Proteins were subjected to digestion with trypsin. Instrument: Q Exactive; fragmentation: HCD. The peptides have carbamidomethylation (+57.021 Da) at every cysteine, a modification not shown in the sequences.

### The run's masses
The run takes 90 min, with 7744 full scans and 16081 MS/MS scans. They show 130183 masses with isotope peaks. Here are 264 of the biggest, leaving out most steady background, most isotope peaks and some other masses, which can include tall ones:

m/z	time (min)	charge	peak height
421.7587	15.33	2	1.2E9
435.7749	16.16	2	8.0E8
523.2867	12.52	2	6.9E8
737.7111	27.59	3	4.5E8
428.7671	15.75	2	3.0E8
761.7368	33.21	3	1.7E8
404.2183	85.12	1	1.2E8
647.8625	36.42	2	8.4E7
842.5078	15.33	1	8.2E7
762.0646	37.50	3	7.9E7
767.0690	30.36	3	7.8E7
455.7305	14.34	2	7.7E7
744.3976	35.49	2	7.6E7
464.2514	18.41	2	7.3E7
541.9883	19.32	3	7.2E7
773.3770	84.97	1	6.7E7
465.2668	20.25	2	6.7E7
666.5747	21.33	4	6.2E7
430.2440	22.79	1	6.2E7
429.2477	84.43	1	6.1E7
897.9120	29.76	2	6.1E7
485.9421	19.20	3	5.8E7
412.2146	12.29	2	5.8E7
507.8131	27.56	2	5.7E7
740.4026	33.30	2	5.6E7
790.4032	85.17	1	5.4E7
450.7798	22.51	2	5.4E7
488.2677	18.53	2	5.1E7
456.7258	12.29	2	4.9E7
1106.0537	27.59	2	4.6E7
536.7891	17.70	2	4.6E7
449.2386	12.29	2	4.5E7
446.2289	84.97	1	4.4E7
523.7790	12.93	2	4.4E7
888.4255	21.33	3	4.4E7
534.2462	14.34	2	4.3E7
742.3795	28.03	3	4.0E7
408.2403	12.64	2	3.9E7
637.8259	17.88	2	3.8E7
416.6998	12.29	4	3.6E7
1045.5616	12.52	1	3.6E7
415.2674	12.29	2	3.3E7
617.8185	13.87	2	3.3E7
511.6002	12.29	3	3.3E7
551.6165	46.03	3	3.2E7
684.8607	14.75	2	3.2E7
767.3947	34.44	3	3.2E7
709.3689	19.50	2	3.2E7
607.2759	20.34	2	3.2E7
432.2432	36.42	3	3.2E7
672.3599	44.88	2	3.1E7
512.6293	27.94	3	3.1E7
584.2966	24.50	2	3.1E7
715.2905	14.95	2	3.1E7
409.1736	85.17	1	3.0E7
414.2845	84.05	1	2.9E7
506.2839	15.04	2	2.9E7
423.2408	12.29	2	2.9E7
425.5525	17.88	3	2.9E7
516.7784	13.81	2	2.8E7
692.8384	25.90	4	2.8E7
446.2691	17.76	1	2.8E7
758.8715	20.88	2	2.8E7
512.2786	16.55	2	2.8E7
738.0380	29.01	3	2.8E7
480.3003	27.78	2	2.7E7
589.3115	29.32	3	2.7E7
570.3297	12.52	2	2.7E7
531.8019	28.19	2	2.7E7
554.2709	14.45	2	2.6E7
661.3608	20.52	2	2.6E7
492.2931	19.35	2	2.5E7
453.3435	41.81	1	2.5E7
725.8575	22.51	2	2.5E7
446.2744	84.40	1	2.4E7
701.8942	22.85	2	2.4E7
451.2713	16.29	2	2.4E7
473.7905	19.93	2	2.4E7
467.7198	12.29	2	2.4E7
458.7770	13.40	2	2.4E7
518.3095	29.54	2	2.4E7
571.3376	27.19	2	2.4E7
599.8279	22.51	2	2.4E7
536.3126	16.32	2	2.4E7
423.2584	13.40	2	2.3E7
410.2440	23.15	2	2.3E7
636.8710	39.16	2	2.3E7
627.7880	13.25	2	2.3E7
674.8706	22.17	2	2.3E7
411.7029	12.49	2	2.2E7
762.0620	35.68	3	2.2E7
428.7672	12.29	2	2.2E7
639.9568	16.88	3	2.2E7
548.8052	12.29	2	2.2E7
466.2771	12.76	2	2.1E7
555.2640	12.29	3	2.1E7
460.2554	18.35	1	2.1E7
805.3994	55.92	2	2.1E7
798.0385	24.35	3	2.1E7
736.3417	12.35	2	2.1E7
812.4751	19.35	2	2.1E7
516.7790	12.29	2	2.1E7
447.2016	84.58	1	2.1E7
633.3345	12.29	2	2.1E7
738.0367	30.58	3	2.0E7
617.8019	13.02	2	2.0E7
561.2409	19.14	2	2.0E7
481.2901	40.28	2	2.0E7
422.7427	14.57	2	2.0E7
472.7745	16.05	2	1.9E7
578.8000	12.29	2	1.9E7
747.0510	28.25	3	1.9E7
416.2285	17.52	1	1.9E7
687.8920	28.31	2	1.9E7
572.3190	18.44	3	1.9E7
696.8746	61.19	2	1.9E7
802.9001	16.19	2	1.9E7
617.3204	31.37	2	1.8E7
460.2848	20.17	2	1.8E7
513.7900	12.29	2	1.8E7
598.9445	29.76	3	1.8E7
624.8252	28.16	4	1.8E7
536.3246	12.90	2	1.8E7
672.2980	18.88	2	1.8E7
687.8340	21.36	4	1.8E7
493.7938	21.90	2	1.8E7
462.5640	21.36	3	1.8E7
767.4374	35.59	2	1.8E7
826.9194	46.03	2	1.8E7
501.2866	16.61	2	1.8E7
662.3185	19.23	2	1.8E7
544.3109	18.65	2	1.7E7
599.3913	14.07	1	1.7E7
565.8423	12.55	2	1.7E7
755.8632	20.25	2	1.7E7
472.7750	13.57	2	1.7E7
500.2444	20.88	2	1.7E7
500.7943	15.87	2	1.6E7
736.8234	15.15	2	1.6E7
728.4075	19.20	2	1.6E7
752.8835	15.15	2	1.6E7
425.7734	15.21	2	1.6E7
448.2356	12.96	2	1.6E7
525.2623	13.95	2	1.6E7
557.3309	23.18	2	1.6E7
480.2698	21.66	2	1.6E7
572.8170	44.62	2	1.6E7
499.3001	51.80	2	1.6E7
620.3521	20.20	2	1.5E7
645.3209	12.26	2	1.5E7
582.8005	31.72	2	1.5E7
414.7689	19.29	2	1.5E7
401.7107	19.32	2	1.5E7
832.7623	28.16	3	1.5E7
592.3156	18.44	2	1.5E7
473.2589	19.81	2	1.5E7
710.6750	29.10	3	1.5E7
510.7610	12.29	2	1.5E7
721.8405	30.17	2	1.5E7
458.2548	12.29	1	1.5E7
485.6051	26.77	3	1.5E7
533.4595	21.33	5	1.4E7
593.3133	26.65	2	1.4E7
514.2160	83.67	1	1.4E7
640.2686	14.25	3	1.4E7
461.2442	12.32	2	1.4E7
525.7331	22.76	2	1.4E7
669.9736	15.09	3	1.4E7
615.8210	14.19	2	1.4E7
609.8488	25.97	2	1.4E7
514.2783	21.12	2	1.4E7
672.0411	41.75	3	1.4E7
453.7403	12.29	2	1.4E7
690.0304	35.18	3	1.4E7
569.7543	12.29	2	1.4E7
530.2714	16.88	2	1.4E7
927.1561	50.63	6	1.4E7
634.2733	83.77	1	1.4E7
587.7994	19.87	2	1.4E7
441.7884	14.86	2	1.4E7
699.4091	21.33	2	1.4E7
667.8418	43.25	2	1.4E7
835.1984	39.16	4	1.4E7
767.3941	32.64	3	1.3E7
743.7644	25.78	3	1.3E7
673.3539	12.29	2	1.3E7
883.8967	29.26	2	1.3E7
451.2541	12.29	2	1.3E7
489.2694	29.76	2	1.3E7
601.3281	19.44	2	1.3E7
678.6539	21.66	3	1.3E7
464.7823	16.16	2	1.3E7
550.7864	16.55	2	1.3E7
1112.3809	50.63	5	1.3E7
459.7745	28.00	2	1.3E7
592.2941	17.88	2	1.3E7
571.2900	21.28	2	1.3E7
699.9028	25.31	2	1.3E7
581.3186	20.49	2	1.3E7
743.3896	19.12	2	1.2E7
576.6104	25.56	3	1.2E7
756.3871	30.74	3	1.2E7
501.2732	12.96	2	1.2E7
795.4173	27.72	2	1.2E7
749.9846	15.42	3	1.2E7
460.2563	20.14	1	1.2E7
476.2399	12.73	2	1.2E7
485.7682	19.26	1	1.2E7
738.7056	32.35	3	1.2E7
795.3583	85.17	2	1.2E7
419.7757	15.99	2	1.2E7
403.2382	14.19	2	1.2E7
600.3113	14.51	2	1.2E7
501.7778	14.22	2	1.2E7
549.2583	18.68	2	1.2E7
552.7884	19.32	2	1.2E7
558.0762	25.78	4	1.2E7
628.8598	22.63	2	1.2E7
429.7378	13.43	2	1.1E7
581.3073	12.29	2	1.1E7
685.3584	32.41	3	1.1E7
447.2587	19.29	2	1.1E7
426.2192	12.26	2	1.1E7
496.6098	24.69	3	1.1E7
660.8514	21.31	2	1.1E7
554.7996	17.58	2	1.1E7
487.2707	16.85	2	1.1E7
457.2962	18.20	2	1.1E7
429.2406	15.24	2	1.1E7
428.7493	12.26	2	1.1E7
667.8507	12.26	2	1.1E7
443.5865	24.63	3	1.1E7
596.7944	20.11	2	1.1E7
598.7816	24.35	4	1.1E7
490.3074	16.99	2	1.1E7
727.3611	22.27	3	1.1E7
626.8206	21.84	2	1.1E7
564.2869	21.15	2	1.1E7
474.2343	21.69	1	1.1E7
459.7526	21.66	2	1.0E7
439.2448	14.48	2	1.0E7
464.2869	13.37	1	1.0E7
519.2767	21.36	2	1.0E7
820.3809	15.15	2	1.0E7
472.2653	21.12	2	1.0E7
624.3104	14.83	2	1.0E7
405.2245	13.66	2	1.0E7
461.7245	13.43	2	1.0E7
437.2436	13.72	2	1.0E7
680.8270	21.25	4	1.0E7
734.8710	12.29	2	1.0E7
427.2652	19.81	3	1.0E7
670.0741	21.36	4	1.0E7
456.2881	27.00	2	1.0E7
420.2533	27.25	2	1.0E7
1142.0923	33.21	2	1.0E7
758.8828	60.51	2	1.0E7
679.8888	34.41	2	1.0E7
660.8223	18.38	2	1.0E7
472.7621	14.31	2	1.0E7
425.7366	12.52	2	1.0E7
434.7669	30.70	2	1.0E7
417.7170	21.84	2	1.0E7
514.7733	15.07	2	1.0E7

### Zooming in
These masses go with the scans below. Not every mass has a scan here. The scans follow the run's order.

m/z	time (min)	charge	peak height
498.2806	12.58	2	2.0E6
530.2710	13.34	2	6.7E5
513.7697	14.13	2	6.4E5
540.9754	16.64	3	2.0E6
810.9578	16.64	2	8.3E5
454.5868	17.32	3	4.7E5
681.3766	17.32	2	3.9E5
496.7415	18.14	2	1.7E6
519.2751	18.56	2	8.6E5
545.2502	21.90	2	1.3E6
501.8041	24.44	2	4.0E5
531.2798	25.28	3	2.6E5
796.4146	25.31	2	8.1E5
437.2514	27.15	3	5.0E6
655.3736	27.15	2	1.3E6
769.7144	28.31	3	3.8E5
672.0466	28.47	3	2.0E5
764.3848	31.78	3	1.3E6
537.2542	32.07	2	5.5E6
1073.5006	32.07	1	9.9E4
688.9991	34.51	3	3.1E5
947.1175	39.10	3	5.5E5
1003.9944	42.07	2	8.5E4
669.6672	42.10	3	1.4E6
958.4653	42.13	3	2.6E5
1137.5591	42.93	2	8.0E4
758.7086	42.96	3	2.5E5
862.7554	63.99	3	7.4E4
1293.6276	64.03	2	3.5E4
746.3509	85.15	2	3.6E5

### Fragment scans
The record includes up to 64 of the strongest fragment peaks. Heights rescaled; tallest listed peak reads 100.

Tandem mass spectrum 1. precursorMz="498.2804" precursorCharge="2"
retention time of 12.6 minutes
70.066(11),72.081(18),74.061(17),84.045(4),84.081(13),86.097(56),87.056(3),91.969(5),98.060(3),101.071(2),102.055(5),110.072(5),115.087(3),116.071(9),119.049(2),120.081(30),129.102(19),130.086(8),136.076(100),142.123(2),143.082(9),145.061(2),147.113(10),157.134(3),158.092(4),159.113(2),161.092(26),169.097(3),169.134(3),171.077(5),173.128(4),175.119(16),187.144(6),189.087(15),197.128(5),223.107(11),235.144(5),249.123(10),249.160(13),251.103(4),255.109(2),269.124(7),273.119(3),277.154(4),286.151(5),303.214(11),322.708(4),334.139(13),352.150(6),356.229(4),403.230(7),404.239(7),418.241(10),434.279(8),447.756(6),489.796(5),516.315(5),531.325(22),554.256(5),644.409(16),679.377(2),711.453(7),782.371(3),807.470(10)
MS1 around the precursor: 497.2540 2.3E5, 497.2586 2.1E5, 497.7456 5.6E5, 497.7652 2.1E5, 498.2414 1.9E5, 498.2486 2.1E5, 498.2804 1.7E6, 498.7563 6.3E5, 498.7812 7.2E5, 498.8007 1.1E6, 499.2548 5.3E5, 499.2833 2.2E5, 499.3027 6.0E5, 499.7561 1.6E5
Candidate peptides:
#1 TSYLLDRK 99%
Peaks accounted for: 74.06 is a1; 84.08 is imm K-NH3; 86.10 is imm L/I; 129.10 is y1-H2O; 130.09 is y1-NH3; 136.08 is imm Y; 147.11 is y1; 161.09 is a2; 171.08 is b2-H2O; 189.09 is b2; 223.11 is internal SY-CO; 249.16 is internal YL-CO; 251.10 is internal SY; 277.15 is internal YL; 303.21 is y2; 322.71 is y5²⁺; 334.14 is b3-H2O; 352.15 is b3; 404.24 is y6²⁺; 418.24 is y3; 447.76 is y7²⁺; 531.33 is y4; 644.41 is y5; 807.47 is y6

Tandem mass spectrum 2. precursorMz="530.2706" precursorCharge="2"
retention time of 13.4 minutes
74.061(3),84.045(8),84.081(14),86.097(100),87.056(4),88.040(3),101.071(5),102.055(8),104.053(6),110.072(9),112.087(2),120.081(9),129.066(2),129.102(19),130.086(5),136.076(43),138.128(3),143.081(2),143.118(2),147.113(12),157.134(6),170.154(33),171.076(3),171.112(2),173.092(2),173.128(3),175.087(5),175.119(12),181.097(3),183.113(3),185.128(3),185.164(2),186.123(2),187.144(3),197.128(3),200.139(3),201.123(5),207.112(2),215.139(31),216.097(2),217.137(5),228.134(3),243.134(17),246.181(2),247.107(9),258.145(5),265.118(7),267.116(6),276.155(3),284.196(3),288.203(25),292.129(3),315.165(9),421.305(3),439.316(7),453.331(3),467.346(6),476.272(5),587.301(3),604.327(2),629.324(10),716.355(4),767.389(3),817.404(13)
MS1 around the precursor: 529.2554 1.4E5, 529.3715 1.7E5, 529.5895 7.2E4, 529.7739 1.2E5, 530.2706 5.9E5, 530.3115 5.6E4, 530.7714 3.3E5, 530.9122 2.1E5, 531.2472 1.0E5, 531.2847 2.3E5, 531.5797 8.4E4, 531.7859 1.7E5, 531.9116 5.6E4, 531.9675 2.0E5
Candidate peptides: no reliable match

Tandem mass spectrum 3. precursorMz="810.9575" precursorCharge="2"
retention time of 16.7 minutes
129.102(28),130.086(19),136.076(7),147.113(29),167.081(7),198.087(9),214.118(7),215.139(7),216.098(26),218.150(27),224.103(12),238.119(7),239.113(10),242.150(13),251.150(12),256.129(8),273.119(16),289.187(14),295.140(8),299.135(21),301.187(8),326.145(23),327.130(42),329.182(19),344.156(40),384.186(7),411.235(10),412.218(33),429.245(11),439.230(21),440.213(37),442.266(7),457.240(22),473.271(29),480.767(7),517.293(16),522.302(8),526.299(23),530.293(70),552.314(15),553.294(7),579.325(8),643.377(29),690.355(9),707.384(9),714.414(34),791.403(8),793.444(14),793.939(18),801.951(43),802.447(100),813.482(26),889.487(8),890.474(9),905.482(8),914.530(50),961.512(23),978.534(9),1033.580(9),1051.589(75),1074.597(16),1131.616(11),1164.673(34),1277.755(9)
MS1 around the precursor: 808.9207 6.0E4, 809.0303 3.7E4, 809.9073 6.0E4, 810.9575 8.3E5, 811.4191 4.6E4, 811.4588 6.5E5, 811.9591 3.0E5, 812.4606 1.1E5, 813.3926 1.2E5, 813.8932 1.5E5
Candidate peptides:
#1 QSGAIIHTVALGPSAAK 99%
Peaks accounted for: 129.10 is y1-H2O; 130.09 is y1-NH3; 147.11 is y1; 198.09 is b2-H2O; 216.10 is b2; 218.15 is y2; 238.12 is internal PSA-H2O; 239.11 is internal HT; 242.15 is internal GAI; 251.15 is internal IH; 256.13 is internal PSA; 273.12 is b3; 289.19 is y3; 326.15 is b4-H2O; 327.13 is b4-NH3; 329.18 is internal SGAI; 344.16 is b4; 429.25 is a5; 439.23 is b5-H2O; 440.21 is b5-NH3; 457.24 is b5; 473.27 is y5; 480.77 is b10-H2O²⁺; 517.29 is y11-H2O²⁺; 526.30 is y11²⁺; 530.29 is y6; 552.31 is b6-H2O; 553.29 is b6-NH3; 643.38 is y7; 690.36 is b7-NH3; 707.38 is b7; 714.41 is y8; 791.40 is b8-NH3; 801.95 is precursor-H2O²⁺; 802.45 is precursor-NH3²⁺; 813.48 is y9; 889.49 is b9-H2O; 890.47 is b9-NH3; 914.53 is y10; 961.51 is b10-NH3; 978.53 is b10; 1033.58 is y11-H2O; 1051.59 is y11; 1074.60 is b11-NH3; 1131.62 is b12-NH3; 1164.67 is y12; 1277.76 is y13

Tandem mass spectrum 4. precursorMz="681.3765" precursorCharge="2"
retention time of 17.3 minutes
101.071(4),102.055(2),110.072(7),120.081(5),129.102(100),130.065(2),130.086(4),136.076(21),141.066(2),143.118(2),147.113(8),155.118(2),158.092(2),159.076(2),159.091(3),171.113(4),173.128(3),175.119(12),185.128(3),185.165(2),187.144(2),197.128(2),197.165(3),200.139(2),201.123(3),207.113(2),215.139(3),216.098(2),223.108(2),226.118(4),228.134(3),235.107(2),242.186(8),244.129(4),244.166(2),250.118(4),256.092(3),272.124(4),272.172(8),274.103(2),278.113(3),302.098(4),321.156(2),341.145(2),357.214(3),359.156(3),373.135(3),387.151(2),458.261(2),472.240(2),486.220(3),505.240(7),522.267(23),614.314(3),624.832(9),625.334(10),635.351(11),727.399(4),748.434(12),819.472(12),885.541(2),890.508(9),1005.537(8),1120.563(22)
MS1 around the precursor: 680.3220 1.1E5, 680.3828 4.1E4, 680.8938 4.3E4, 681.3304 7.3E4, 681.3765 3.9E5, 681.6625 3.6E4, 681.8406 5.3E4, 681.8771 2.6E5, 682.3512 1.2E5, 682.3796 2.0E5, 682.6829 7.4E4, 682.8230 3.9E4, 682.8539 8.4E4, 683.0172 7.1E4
Candidate peptides:
#1 IKDDAALLPSYR 99%
Peaks accounted for: 136.08 is imm Y; 158.09 is y1-NH3; 175.12 is y1; 185.13 is internal AL; 242.19 is b2; 244.13 is internal KD; 302.10 is internal DDA; 321.16 is y2-NH3; 357.21 is b3; 359.16 is internal KDD; 373.14 is internal DDAA; 472.24 is b4; 505.24 is y4-NH3; 522.27 is y4; 614.31 is b6; 624.83 is y11²⁺; 625.33 is y11²⁺+i; 635.35 is y5; 727.40 is b7; 748.43 is y6; 819.47 is y7; 890.51 is y8; 1005.54 is y9; 1120.56 is y10

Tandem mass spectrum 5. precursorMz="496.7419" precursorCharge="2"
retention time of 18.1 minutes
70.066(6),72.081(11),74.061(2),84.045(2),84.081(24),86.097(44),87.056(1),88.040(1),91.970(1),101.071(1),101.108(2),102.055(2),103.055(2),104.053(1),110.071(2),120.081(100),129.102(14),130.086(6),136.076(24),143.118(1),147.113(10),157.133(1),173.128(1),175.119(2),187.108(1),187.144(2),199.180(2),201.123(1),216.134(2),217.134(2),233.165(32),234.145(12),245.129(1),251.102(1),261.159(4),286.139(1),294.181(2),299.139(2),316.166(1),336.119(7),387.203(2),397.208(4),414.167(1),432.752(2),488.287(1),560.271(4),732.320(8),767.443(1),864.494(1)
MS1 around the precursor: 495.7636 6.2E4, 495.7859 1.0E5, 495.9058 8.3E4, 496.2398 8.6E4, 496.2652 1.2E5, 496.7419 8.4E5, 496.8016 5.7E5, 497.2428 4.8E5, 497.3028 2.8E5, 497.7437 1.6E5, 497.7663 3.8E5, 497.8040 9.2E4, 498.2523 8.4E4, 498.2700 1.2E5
Candidate peptides:
#1 FLGDYYSK 99%
Peaks accounted for: 84.08 is imm K-NH3; 86.10 is imm L/I; 88.04 is imm D; 101.11 is imm K; 120.08 is imm F; 129.10 is y1-H2O; 130.09 is y1-NH3; 136.08 is imm Y; 147.11 is y1; 216.13 is y2-H2O; 233.17 is a2; 234.15 is y2; 251.10 is internal YS; 261.16 is b2; 286.14 is internal LGD; 336.12 is internal GDY; 397.21 is y3; 414.17 is internal YYS; 560.27 is y4; 732.32 is y6

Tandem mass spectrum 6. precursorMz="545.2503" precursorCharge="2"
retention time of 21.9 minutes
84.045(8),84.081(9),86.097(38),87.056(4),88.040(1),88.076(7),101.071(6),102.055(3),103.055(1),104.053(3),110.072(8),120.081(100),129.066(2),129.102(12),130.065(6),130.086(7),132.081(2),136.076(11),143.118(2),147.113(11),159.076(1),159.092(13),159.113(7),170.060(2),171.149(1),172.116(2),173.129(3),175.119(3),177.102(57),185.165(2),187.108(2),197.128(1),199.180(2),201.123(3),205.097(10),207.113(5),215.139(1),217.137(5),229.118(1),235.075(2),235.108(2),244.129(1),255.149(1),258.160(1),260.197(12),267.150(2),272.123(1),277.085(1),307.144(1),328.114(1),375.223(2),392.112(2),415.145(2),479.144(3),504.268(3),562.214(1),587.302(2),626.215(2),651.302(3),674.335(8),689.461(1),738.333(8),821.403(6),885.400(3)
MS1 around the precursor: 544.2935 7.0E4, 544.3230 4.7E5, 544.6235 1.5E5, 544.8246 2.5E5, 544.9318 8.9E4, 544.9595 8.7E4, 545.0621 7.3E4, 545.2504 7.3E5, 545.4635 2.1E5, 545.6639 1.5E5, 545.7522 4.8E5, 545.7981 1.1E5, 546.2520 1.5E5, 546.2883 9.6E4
Candidate peptides:
#1 GFFSM(ox)EDLK 99%
Peaks accounted for: 84.05 is imm E-H2O; 84.08 is imm K-NH3; 86.10 is imm L/I; 88.04 is imm D; 102.06 is imm E; 104.05 is imm M; 120.08 is imm F; 129.10 is y1-H2O; 130.09 is y1-NH3; 147.11 is y1; 177.10 is a2; 201.12 is internal DL-CO; 205.10 is b2; 207.11 is internal FS-CO; 229.12 is internal DL; 235.08 is internal SM(ox); 235.11 is internal FS; 260.20 is y2; 277.09 is internal M(ox)E; 375.22 is y3; 392.11 is internal M(ox)ED; 479.14 is internal SM(ox)ED; 504.27 is y4; 587.30 is y5-CH4SO; 651.30 is y5; 674.34 is y6-CH4SO; 738.33 is y6; 821.40 is y7-CH4SO; 885.40 is y7

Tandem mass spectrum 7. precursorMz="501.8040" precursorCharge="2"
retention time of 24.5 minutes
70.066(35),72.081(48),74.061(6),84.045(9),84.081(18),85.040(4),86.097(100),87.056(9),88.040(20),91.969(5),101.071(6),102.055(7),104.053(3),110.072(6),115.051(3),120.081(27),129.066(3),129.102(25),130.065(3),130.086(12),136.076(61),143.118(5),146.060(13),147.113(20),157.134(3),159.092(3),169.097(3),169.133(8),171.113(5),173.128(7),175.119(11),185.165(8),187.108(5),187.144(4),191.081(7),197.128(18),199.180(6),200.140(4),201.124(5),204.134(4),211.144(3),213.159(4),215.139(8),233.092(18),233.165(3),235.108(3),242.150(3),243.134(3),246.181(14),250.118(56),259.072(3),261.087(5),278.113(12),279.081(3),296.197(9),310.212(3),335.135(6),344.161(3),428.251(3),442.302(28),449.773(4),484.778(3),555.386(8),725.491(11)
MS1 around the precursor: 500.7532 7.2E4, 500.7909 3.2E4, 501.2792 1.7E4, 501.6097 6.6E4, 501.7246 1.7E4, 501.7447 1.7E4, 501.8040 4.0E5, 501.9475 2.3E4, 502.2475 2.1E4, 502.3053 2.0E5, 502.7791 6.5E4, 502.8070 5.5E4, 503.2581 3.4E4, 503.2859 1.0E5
Candidate peptides:
#1 NYGILPVVK 99%
Peaks accounted for: 70.07 is imm P; 72.08 is imm V; 84.08 is imm K-NH3; 86.10 is imm L/I; 87.06 is a1; 129.10 is y1-H2O; 130.09 is y1-NH3; 136.08 is imm Y; 143.12 is internal GI-CO; 147.11 is y1; 169.13 is internal PV-CO; 171.11 is internal GI; 197.13 is internal PV; 211.14 is internal LP; 246.18 is y2; 250.12 is a2; 261.09 is b2-NH3; 278.11 is b2; 296.20 is internal PVV; 310.21 is internal LPV; 335.14 is b3; 442.30 is y4; 555.39 is y5; 725.49 is y7

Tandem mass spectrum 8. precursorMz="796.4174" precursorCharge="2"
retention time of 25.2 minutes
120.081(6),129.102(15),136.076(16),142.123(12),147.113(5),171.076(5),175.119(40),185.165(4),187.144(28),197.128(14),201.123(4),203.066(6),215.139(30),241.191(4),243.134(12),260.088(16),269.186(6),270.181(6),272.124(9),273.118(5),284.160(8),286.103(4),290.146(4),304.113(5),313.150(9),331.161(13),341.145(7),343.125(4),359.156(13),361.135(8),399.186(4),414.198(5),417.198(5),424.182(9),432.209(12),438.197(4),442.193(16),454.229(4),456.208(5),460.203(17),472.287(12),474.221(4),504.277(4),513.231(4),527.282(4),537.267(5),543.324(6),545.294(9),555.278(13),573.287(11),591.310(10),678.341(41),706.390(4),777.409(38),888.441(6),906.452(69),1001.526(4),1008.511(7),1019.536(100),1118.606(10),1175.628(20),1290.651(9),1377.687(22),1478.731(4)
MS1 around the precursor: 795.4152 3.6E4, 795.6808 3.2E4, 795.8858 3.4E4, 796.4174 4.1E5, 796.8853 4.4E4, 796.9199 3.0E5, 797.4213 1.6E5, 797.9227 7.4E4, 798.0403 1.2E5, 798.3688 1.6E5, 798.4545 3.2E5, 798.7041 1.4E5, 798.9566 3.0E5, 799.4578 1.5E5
Candidate peptides:
#1 ITSDGVIEVSSTLDR 99%
Peaks accounted for: 175.12 is y1; 187.14 is a2; 197.13 is b2-H2O; 203.07 is internal SD; 215.14 is b2; 243.13 is internal IE; 260.09 is internal SDG; 270.18 is internal GVI; 272.12 is internal DGV; 273.12 is y2-NH3; 284.16 is b3-H2O; 286.10 is internal TSD-H2O; 290.15 is y2; 304.11 is internal TSD; 359.16 is internal SDGV; 361.14 is internal TSDG; 399.19 is b4-H2O; 417.20 is b4; 456.21 is b5-H2O; 474.22 is b5; 504.28 is y4; 545.29 is a6; 555.28 is b6-H2O; 573.29 is b6; 591.31 is y5; 678.34 is y6; 777.41 is y7; 888.44 is y8-H2O; 906.45 is y8; 1019.54 is y9; 1118.61 is y10; 1175.63 is y11; 1290.65 is y12; 1377.69 is y13; 1478.73 is y14

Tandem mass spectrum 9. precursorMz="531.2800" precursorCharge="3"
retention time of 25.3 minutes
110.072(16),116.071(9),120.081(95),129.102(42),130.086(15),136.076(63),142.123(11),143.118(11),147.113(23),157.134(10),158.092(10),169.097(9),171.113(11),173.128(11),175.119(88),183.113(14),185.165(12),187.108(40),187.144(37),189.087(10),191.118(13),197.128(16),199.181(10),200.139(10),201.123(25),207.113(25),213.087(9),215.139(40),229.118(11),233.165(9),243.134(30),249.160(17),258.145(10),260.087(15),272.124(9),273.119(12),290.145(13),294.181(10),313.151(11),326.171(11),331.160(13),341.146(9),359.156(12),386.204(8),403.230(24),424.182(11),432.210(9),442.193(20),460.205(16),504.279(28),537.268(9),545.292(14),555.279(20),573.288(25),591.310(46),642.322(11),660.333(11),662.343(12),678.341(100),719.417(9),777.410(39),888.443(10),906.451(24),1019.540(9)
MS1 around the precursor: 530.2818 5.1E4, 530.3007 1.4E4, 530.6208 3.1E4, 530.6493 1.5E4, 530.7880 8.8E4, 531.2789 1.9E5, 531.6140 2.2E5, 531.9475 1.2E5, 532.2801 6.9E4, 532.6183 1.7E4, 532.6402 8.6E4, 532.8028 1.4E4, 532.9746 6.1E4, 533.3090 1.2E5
The same neutral mass as scan 8, at another charge and at about the same time. Shared peaks include that scan's y1, y2, y4, y5, y6, y7, y8 and y9.
Candidate peptides:
#1 ITSDGVIEVSSTLDR 99%
Peaks accounted for: 158.09 is y1-NH3; 169.10 is internal VS-H2O; 175.12 is y1; 187.11 is internal VS; 187.14 is a2; 189.09 is internal TS; 197.13 is b2-H2O; 201.12 is internal EV-CO; 215.14 is b2; 229.12 is internal EV; 243.13 is internal IE; 260.09 is internal SDG; 272.12 is internal DGV; 273.12 is y2-NH3; 290.15 is y2; 331.16 is y6-NH3²⁺; 359.16 is internal SDGV; 386.20 is y3-NH3; 403.23 is y3; 504.28 is y4; 545.29 is a6; 555.28 is b6-H2O; 573.29 is b6; 591.31 is y5; 660.33 is y6-H2O; 678.34 is y6; 777.41 is y7; 888.44 is y8-H2O; 906.45 is y8; 1019.54 is y9

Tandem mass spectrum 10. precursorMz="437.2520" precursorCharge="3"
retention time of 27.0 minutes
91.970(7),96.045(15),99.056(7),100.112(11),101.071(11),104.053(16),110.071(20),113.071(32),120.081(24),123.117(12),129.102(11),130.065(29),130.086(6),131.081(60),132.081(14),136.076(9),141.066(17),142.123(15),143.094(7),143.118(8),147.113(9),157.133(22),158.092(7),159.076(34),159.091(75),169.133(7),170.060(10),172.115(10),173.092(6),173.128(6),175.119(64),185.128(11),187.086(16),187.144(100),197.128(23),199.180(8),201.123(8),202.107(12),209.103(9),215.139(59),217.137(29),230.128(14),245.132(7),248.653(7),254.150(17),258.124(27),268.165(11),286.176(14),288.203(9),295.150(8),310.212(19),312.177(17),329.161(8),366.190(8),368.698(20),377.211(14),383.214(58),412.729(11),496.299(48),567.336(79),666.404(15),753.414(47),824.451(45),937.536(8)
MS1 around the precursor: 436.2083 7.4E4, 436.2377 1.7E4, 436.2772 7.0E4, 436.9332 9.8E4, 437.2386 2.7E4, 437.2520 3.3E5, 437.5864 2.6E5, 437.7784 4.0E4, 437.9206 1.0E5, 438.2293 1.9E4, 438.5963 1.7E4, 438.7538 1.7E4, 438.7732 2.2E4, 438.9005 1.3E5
Candidate peptides:
#1 GTLTLAWAIAHR 99%
Peaks accounted for: 110.07 is imm H; 131.08 is a2; 141.07 is b2-H2O; 157.13 is internal LA-CO; 158.09 is y1-NH3; 159.08 is b2; 159.09 is imm W; 175.12 is y1; 185.13 is internal LA; 187.14 is internal TL-CO; 197.13 is internal TL-H2O; 209.10 is internal AH; 215.14 is internal TL; 230.13 is internal AW-CO; 248.65 is y4²⁺; 254.15 is b3-H2O; 258.12 is internal AW; 268.17 is internal TLA-H2O; 286.18 is internal TLA; 295.15 is y2-NH3; 312.18 is y2; 329.16 is internal AWA; 366.19 is y3-NH3; 368.70 is y6-NH3²⁺; 377.21 is y6²⁺; 383.21 is y3; 412.73 is y7²⁺; 496.30 is y4; 567.34 is y5; 753.41 is y6; 824.45 is y7; 937.54 is y8

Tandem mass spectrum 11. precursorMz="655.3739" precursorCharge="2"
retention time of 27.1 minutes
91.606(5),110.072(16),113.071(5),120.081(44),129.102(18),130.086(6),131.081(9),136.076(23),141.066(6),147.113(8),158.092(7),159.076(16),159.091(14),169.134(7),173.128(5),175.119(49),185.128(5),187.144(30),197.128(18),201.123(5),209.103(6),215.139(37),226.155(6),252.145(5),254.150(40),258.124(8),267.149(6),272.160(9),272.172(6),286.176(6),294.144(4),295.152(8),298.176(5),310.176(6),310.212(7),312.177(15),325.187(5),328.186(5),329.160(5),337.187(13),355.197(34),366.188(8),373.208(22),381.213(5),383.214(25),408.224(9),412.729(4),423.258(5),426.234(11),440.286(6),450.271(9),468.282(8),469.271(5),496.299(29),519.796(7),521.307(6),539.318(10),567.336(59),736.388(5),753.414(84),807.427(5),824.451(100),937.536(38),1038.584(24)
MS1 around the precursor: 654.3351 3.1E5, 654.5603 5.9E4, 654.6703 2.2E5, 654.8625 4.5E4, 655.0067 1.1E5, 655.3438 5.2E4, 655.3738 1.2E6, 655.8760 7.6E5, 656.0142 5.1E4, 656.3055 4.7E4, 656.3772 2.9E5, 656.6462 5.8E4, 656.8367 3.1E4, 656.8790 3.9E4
Same neutral mass as scan 10, at another charge and at about the same time. The peaks in common include that scan's y2, y3, y4, y5, y6, y7, y7²⁺ and y8.
Candidate peptides:
#1 GTLTLAWAIAHR 99%
Peaks accounted for: 110.07 is imm H; 131.08 is a2; 141.07 is b2-H2O; 158.09 is y1-NH3; 159.08 is b2; 159.09 is imm W; 175.12 is y1; 185.13 is internal LA; 187.14 is internal TL-CO; 197.13 is internal TL-H2O; 209.10 is internal AH; 215.14 is internal TL; 254.15 is b3-H2O; 258.12 is internal AW; 272.16 is b3; 286.18 is internal TLA; 295.15 is y2-NH3; 312.18 is y2; 329.16 is internal AWA; 355.20 is b4-H2O; 366.19 is y3-NH3; 373.21 is b4; 383.21 is y3; 412.73 is y7²⁺; 468.28 is b5-H2O; 469.27 is y8²⁺; 496.30 is y4; 519.80 is y9²⁺; 539.32 is b6-H2O; 567.34 is y5; 736.39 is y6-NH3; 753.41 is y6; 807.43 is y7-NH3; 824.45 is y7; 937.54 is y8; 1038.58 is y9

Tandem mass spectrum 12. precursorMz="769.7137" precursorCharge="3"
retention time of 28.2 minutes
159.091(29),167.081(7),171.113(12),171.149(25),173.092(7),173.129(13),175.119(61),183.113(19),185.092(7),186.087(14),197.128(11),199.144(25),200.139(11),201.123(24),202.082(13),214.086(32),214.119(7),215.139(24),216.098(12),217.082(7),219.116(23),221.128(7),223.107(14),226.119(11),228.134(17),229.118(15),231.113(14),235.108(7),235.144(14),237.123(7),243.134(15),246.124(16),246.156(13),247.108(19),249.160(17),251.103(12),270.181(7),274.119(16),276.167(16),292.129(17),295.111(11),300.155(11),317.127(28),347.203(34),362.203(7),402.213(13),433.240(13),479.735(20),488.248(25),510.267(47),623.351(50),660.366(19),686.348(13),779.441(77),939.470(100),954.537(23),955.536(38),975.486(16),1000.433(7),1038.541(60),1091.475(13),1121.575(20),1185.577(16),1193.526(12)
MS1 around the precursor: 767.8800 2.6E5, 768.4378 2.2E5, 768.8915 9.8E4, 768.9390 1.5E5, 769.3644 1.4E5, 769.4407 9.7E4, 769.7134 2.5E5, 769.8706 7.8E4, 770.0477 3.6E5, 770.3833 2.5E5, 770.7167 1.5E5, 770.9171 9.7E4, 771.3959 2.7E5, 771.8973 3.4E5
Candidate peptides:
#1 QYKPSVSNAFM(ox)VCGVLYATR 99%
Peaks accounted for: 167.08 is internal PS-H2O; 173.09 is internal AT; 175.12 is y1; 185.09 is internal PS; 186.09 is internal NA; 202.08 is internal SN; 235.11 is internal YA; 270.18 is internal GVL; 274.12 is b2-H2O; 276.17 is y2; 292.13 is b2; 295.11 is internal FM(ox); 317.13 is internal VCG; 347.20 is y3; 402.21 is b3-H2O; 479.74 is b9-NH3²⁺; 488.25 is b9²⁺; 510.27 is y4; 623.35 is y5; 686.35 is b6-NH3; 779.44 is y7; 939.47 is y8; 975.49 is b9; 1038.54 is y9; 1121.58 is y10-CH4SO; 1185.58 is y10

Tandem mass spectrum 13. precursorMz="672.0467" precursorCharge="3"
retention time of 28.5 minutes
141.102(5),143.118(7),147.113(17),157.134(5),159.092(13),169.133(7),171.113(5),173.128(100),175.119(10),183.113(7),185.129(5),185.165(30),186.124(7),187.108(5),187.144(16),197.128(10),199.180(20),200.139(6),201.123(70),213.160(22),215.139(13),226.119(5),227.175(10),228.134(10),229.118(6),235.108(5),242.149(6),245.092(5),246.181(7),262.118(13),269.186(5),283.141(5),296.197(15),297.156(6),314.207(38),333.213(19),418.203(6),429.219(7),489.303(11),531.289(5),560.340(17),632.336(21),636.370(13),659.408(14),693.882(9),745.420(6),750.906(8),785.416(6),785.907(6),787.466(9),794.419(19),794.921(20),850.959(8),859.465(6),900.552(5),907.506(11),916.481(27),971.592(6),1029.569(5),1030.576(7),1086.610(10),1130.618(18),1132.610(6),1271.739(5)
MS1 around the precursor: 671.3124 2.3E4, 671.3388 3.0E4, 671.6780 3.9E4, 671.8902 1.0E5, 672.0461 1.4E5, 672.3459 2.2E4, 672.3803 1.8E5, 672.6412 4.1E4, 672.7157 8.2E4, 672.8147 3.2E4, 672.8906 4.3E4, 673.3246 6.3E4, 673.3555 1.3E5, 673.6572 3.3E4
Candidate peptides:
#1 TVLLSNN(deam)GKDALQVAGVSVK 95%
Peaks accounted for: 143.12 is internal VA-CO; 147.11 is y1; 157.13 is internal AL-CO; 171.11 is internal VA; 173.13 is a2; 183.11 is b2-H2O; 185.13 is internal AL; 185.17 is internal VL-CO; 186.12 is internal GK; 187.11 is internal VS; 199.18 is internal LL-CO; 200.14 is internal QV-CO; 201.12 is b2; 213.16 is internal VL; 227.18 is internal LL; 228.13 is internal QV; 242.15 is internal LQ; 246.18 is y2; 296.20 is b3-H2O; 314.21 is b3; 333.21 is y3; 489.30 is y5; 560.34 is y6; 636.37 is y13²⁺; 659.41 is y7; 693.88 is y14²⁺; 750.91 is y15²⁺; 785.42 is y16-H2O²⁺; 785.91 is y16-NH3²⁺; 787.47 is y8; 794.42 is y16²⁺; 794.92 is y16²⁺+i; 850.96 is y17²⁺; 900.55 is y9; 907.51 is y18²⁺; 971.59 is y10; 1086.61 is y11; 1271.74 is y13

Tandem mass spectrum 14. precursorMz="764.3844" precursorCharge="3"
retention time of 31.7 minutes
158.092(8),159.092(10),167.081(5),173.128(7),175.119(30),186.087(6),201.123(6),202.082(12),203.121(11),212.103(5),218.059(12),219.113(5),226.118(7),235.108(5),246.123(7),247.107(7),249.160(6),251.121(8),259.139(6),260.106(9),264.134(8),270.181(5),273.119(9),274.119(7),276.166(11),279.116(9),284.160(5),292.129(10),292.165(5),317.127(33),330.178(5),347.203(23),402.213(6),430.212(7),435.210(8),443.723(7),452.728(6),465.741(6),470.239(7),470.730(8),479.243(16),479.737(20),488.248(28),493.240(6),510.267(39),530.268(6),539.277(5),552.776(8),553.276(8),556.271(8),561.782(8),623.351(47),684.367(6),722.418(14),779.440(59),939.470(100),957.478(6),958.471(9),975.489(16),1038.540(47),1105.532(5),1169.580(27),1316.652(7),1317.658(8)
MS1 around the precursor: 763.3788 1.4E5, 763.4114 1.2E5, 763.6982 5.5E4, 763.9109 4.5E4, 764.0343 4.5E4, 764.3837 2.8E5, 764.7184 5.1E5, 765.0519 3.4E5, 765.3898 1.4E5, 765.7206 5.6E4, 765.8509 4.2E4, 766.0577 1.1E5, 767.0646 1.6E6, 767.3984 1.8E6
Against scan 12, this peptide measures about 15.99 Da lighter. Shared peaks include scan 12's y1, y2, y3, y4, y5, y7, y8 and y9. Moved by the same mass: that scan's y10 to 1169.58.
Candidate peptides:
#1 QYKPSVSNAFMVCGVLYATR 99%
Peaks accounted for: 158.09 is y1-NH3; 175.12 is y1; 186.09 is internal NA; 202.08 is internal SN; 218.06 is internal CG; 219.11 is internal AF; 235.11 is internal YA; 251.12 is internal FM-CO; 259.14 is b4²⁺; 260.11 is internal VC; 264.13 is a2; 270.18 is internal GVL; 273.12 is internal SNA; 274.12 is b2-H2O; 276.17 is y2; 279.12 is internal FM; 284.16 is internal PSV; 292.13 is b2; 292.17 is internal YK; 317.13 is internal VCG; 330.18 is y3-NH3; 347.20 is y3; 402.21 is b3-H2O; 430.21 is internal CGVL; 443.72 is b8-H2O²⁺; 452.73 is b8²⁺; 470.24 is y8²⁺; 479.24 is b9-H2O²⁺; 479.74 is b9-NH3²⁺; 488.25 is b9²⁺; 493.24 is y4-NH3; 510.27 is y4; 552.78 is b10-H2O²⁺; 553.28 is b10-H2O²⁺+i; 556.27 is internal PSVSNA; 561.78 is b10²⁺; 623.35 is y5; 722.42 is y6; 779.44 is y7; 939.47 is y8; 957.48 is b9-H2O; 958.47 is b9-NH3; 975.49 is b9; 1038.54 is y9; 1105.53 is b10-NH3; 1169.58 is y10; 1316.65 is y11; 1317.66 is y11+i

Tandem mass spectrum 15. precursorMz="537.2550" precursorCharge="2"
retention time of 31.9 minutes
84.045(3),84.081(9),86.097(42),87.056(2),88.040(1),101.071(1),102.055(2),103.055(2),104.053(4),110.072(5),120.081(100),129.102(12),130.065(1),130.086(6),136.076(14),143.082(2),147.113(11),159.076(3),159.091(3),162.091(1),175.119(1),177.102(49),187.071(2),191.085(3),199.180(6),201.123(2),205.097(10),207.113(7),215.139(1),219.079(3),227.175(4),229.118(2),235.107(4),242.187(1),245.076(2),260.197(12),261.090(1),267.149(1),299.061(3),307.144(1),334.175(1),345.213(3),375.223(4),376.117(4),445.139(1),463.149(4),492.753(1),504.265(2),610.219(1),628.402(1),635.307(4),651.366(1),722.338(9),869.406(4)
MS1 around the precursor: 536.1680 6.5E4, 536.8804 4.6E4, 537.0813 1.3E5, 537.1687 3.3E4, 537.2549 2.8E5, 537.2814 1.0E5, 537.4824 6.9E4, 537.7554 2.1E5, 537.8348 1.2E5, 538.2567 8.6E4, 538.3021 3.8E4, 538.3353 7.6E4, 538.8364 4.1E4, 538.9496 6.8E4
Compared with scan 6, the neutral mass is about 15.99 Da lighter. Recurring here: that scan's b2, y1, y2, y3 and y4. Shifted by that mass: scan 6's y5 to 635.31, y6 to 722.34, y7 to 869.41.
Candidate peptides:
#1 GFFSMEDLK 99%
Peaks accounted for: 84.05 is imm E-H2O; 84.08 is imm K-NH3; 86.10 is imm L/I; 88.04 is imm D; 102.06 is imm E; 104.05 is imm M; 120.08 is imm F; 129.10 is y1-H2O; 130.09 is y1-NH3; 147.11 is y1; 177.10 is a2; 191.09 is internal SM-CO; 201.12 is internal DL-CO; 205.10 is b2; 207.11 is internal FS-CO; 219.08 is internal SM; 229.12 is internal DL; 235.11 is internal FS; 242.19 is y2-H2O; 245.08 is internal ED; 260.20 is y2; 261.09 is internal ME; 375.22 is y3; 376.12 is internal MED; 463.15 is internal SMED; 504.27 is y4; 635.31 is y5; 722.34 is y6; 869.41 is y7

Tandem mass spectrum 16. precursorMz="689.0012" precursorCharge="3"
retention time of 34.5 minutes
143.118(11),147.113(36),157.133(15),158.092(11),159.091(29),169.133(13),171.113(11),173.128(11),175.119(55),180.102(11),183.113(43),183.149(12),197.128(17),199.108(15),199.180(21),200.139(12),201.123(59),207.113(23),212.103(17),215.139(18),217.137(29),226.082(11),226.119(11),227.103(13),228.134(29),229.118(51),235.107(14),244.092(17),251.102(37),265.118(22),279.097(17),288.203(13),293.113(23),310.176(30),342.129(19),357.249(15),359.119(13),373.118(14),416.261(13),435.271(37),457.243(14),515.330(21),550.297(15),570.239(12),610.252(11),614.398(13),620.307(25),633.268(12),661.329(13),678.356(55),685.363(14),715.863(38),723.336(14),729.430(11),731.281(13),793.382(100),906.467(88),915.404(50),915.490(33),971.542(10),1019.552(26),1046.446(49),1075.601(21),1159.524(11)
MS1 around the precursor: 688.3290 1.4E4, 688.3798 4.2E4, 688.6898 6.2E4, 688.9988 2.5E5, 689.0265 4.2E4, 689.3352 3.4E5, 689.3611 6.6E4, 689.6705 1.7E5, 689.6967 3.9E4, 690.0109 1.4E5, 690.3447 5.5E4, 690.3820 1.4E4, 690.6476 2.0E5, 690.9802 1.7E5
Candidate peptides:
#1 LADKGDDEAMIIDQDFLR 98%
Peaks accounted for: 157.13 is a2; 158.09 is y1-NH3; 175.12 is y1; 288.20 is y2; 359.12 is internal DQD; 435.27 is y3; 550.30 is y4; 661.33 is y5-NH3; 678.36 is y5; 793.38 is y6; 906.47 is y7; 915.40 is b9; 1019.55 is y8; 1046.45 is b10; 1159.52 is b11

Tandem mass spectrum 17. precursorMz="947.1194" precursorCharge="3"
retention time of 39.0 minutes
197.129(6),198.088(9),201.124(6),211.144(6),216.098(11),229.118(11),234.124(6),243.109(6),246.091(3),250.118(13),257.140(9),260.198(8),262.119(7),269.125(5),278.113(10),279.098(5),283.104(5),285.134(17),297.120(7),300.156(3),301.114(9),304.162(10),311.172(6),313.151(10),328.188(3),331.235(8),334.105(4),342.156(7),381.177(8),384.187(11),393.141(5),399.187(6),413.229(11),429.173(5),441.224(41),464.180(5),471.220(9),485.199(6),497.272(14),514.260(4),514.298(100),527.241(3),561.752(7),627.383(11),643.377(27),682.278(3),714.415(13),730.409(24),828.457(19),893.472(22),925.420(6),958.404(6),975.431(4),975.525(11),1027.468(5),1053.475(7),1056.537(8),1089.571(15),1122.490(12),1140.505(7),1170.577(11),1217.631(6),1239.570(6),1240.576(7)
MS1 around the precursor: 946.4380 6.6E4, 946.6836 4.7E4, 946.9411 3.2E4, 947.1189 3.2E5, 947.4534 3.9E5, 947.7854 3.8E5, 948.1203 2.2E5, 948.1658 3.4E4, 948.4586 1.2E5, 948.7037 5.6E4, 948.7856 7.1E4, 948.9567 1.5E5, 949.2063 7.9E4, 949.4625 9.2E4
Candidate peptides:
#1 HFGVPSGNEGASVLDAMNYYSPTNAIK 99%
Peaks accounted for: 198.09 is internal GAS-H2O; 216.10 is internal GAS; 257.14 is a2; 260.20 is y2; 283.10 is internal GNE-H2O; 285.13 is b2; 300.16 is internal LDA; 301.11 is internal GNE; 313.15 is internal PTN; 328.19 is internal VLD; 331.24 is y3; 342.16 is b3; 384.19 is internal PTNA; 413.23 is a4; 441.22 is b4; 485.20 is internal PSGNE; 497.27 is internal PTNAI; 527.24 is b11²⁺; 561.75 is b12-H2O²⁺; 643.38 is y6; 730.41 is y7; 893.47 is y8; 925.42 is b9; 1053.48 is b11; 1056.54 is y9; 1122.49 is b12-H2O; 1140.51 is b12; 1170.58 is y10; 1239.57 is b13; 1240.58 is b13+i

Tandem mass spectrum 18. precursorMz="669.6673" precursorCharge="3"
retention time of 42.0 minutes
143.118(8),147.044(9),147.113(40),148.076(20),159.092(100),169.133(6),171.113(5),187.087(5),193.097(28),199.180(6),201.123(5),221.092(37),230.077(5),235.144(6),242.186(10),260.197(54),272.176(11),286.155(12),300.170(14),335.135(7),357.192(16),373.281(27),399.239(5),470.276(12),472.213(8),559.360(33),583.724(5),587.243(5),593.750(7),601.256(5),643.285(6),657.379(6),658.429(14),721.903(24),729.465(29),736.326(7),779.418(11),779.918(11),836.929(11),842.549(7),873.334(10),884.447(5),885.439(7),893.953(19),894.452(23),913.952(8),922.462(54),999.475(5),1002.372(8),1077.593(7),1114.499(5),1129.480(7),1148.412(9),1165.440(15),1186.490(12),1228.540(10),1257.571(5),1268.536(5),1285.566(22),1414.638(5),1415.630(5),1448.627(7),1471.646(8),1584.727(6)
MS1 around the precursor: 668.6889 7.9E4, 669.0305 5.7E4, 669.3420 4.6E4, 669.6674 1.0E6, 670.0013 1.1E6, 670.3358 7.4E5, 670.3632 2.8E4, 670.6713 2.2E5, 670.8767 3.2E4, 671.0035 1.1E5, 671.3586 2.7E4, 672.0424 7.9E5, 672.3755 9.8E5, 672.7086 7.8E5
Candidate peptides:
#1 YGNDDERADEIAVWLLK 99%
Peaks accounted for: 143.12 is internal AV-CO; 147.11 is y1; 159.09 is imm W; 171.11 is internal AV; 193.10 is a2; 221.09 is b2; 230.08 is internal ND; 242.19 is y2-H2O; 260.20 is y2; 272.18 is internal WL-CO; 286.16 is internal VW; 300.17 is internal WL; 335.14 is b3; 357.19 is internal AVW; 373.28 is y3; 399.24 is internal VWL; 470.28 is internal IAVW; 472.21 is internal DERA; 559.36 is y4; 657.38 is y11²⁺; 658.43 is y5; 721.90 is y12²⁺; 729.47 is y6; 779.42 is y13²⁺; 779.92 is y13²⁺+i; 836.93 is y14²⁺; 842.55 is y7; 885.44 is y15-NH3²⁺; 893.95 is y15²⁺; 894.45 is y15²⁺+i; 913.95 is y16-NH3²⁺; 922.46 is y16²⁺; 1148.41 is b10-NH3; 1165.44 is b10; 1448.63 is b13

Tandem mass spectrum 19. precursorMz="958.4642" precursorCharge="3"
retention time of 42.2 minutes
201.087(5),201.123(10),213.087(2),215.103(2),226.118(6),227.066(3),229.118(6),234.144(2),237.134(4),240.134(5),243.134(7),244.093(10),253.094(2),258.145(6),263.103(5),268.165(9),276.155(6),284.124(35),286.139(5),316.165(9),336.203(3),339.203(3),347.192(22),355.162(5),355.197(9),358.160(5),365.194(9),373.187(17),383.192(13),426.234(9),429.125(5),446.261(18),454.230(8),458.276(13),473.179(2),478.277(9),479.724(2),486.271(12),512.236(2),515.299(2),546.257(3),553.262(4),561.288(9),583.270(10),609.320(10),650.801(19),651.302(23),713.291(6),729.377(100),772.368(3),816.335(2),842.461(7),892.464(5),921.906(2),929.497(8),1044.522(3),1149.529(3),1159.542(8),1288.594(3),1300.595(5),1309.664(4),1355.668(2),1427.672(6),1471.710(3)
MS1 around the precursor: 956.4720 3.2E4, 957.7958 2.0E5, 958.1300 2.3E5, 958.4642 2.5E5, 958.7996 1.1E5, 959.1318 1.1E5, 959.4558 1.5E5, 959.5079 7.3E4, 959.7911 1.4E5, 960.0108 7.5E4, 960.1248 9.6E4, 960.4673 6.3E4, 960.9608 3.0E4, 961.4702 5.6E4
Candidate peptides:
#1 GLPAFGIYGHDVQDLEDDSIPADVAEK isolated at M+2 98%
Peaks accounted for: 201.09 is internal AE; 201.12 is internal SI; 215.10 is internal DV; 229.12 is internal DL; 243.13 is internal LE; 244.09 is internal QD; 253.09 is internal HD; 258.15 is y2-H2O; 268.17 is b3; 276.16 is y2; 284.12 is internal PAD; 286.14 is internal ADV; 316.17 is internal PAF; 339.20 is b4; 347.19 is y3; 358.16 is internal DLE; 365.19 is y7²⁺; 373.19 is internal PAFG; 383.19 is internal PADV; 446.26 is y4; 454.23 is internal PADVA; 458.28 is a5; 473.18 is internal YGHD; 486.27 is b5; 561.29 is y5; 583.27 is internal PADVAE; 729.38 is y7; 842.46 is y8; 929.50 is y9; 1044.52 is y10; 1159.54 is y11; 1288.59 is y12; 1355.67 is b13

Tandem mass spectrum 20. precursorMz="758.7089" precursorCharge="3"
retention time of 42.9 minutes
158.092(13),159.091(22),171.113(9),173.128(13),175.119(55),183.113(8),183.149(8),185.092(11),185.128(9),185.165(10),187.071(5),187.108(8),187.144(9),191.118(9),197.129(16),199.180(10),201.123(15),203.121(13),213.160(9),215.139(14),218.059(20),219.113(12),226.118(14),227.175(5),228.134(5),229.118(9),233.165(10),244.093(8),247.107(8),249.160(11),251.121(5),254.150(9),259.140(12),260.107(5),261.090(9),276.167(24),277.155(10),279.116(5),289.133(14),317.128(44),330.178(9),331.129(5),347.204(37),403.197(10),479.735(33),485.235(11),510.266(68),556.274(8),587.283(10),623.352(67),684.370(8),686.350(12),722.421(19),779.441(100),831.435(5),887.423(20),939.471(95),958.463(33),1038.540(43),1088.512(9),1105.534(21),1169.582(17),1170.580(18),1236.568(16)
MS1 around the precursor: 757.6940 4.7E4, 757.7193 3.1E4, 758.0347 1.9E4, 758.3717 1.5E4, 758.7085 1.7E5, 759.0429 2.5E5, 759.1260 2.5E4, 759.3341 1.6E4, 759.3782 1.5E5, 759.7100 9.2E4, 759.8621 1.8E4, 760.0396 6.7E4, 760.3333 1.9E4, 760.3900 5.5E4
Relative to scan 14, this peptide measures about 17.03 Da lighter. Recurring here: scan 14's y3, y4, y5, y6, y7, y8, y9 and y10. Shifted by that mass, divided by the ion's charge: scan 14's b9 to 958.46, b9²⁺ to 479.74.
Candidate peptides:
#1 (pyro)-QYKPSVSNAFMVCGVLYATR 99%
Peaks accounted for: 158.09 is y1-NH3; 175.12 is y1; 185.09 is internal PS; 185.17 is internal VL-CO; 187.11 is internal SV; 191.12 is internal AF-CO; 213.16 is internal VL; 218.06 is internal CG; 219.11 is internal AF; 247.11 is a2; 249.16 is internal LY-CO; 251.12 is internal FM-CO; 259.14 is y2-NH3; 260.11 is internal VC; 276.17 is y2; 277.16 is internal LY; 279.12 is internal FM; 317.13 is internal VCG; 330.18 is y3-NH3; 347.20 is y3; 403.20 is b3; 479.74 is b9²⁺; 485.24 is internal PSVSN; 510.27 is y4; 556.27 is internal PSVSNA; 587.28 is b5; 623.35 is y5; 686.35 is b6; 722.42 is y6; 779.44 is y7; 887.42 is b8; 939.47 is y8; 958.46 is b9; 1038.54 is y9; 1088.51 is b10-NH3; 1105.53 is b10; 1169.58 is y10; 1170.58 is y10+i; 1236.57 is b11

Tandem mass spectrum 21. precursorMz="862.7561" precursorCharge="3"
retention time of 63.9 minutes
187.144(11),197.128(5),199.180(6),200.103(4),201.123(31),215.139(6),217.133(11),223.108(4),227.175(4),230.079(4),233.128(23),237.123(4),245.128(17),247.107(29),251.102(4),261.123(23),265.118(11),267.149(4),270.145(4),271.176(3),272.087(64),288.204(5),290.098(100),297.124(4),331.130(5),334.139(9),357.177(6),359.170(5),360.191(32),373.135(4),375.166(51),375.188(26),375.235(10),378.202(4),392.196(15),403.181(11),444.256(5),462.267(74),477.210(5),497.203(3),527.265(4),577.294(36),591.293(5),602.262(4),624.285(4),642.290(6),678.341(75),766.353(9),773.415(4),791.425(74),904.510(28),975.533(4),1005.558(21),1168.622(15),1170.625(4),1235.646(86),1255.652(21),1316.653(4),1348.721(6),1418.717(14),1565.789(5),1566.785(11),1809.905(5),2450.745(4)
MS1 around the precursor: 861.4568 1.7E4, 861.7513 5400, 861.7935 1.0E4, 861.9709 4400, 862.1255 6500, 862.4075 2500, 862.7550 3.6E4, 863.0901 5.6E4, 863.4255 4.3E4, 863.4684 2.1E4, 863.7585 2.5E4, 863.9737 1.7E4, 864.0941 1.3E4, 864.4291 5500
Candidate peptides:
#1 SSDIPYNPFFYSYTLLTDSSIR 99%
Peaks accounted for: 187.14 is internal TL-CO; 197.13 is internal TL-H2O; 199.18 is internal LL-CO; 201.12 is internal SI; 215.14 is internal TL; 217.13 is internal PF-CO; 223.11 is internal YS-CO; 227.18 is internal LL; 233.13 is internal PY-CO; 237.12 is internal YT-CO; 245.13 is internal PF; 247.11 is internal YT-H2O; 251.10 is internal YS; 261.12 is internal PY; 265.12 is internal YT; 271.18 is y2-NH3; 272.09 is b3-H2O; 288.20 is y2; 290.10 is b3; 359.17 is internal NPF; 360.19 is internal YTL-H2O; 375.17 is internal PYN; 375.19 is a4; 375.24 is y3; 378.20 is internal YTL; 392.20 is internal PFF; 403.18 is b4; 444.26 is y4-H2O; 462.27 is y4; 577.29 is y5; 642.29 is internal PFFYS; 678.34 is y6; 766.35 is internal PYNPFF; 773.42 is y7-H2O; 791.43 is y7; 904.51 is y8; 1005.56 is y9; 1168.62 is y10; 1255.65 is y11; 1418.72 is y12; 1565.79 is y13; 1809.91 is y15

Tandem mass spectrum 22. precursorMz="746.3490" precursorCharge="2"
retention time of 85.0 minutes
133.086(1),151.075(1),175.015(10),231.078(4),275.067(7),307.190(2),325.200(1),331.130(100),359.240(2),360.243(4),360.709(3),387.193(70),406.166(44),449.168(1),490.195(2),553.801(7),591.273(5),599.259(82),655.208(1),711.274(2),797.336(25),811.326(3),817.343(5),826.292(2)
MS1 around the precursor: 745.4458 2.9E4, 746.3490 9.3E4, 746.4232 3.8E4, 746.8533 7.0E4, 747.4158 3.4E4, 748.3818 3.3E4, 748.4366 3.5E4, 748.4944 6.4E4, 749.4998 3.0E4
Candidate peptides: no confident match

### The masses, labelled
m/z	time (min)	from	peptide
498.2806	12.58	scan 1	TSYLLDRK
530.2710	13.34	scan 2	not assigned
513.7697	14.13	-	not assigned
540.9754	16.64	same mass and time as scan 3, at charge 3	QSGAIIHTVALGPSAAK
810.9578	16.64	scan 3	QSGAIIHTVALGPSAAK
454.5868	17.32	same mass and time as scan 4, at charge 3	IKDDAALLPSYR
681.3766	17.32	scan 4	IKDDAALLPSYR
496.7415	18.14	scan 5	FLGDYYSK
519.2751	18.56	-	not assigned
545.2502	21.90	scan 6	GFFSM(ox)EDLK
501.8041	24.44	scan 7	NYGILPVVK
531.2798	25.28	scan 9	ITSDGVIEVSSTLDR
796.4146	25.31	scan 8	ITSDGVIEVSSTLDR
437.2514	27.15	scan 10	GTLTLAWAIAHR
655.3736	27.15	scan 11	GTLTLAWAIAHR
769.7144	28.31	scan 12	QYKPSVSNAFM(ox)VCGVLYATR
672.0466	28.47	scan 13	TVLLSNN(deam)GKDALQVAGVSVK
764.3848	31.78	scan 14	QYKPSVSNAFMVCGVLYATR
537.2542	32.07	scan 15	GFFSMEDLK
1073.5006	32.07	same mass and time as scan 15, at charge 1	GFFSMEDLK
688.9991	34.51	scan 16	LADKGDDEAMIIDQDFLR
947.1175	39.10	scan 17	HFGVPSGNEGASVLDAMNYYSPTNAIK
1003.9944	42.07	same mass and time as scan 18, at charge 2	YGNDDERADEIAVWLLK
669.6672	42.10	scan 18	YGNDDERADEIAVWLLK
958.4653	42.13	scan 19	GLPAFGIYGHDVQDLEDDSIPADVAEK isolated at M+2
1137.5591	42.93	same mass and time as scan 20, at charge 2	(pyro)-QYKPSVSNAFMVCGVLYATR
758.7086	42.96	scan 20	(pyro)-QYKPSVSNAFMVCGVLYATR
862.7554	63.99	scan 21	SSDIPYNPFFYSYTLLTDSSIR
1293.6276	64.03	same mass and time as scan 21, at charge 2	SSDIPYNPFFYSYTLLTDSSIR
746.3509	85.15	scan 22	not assigned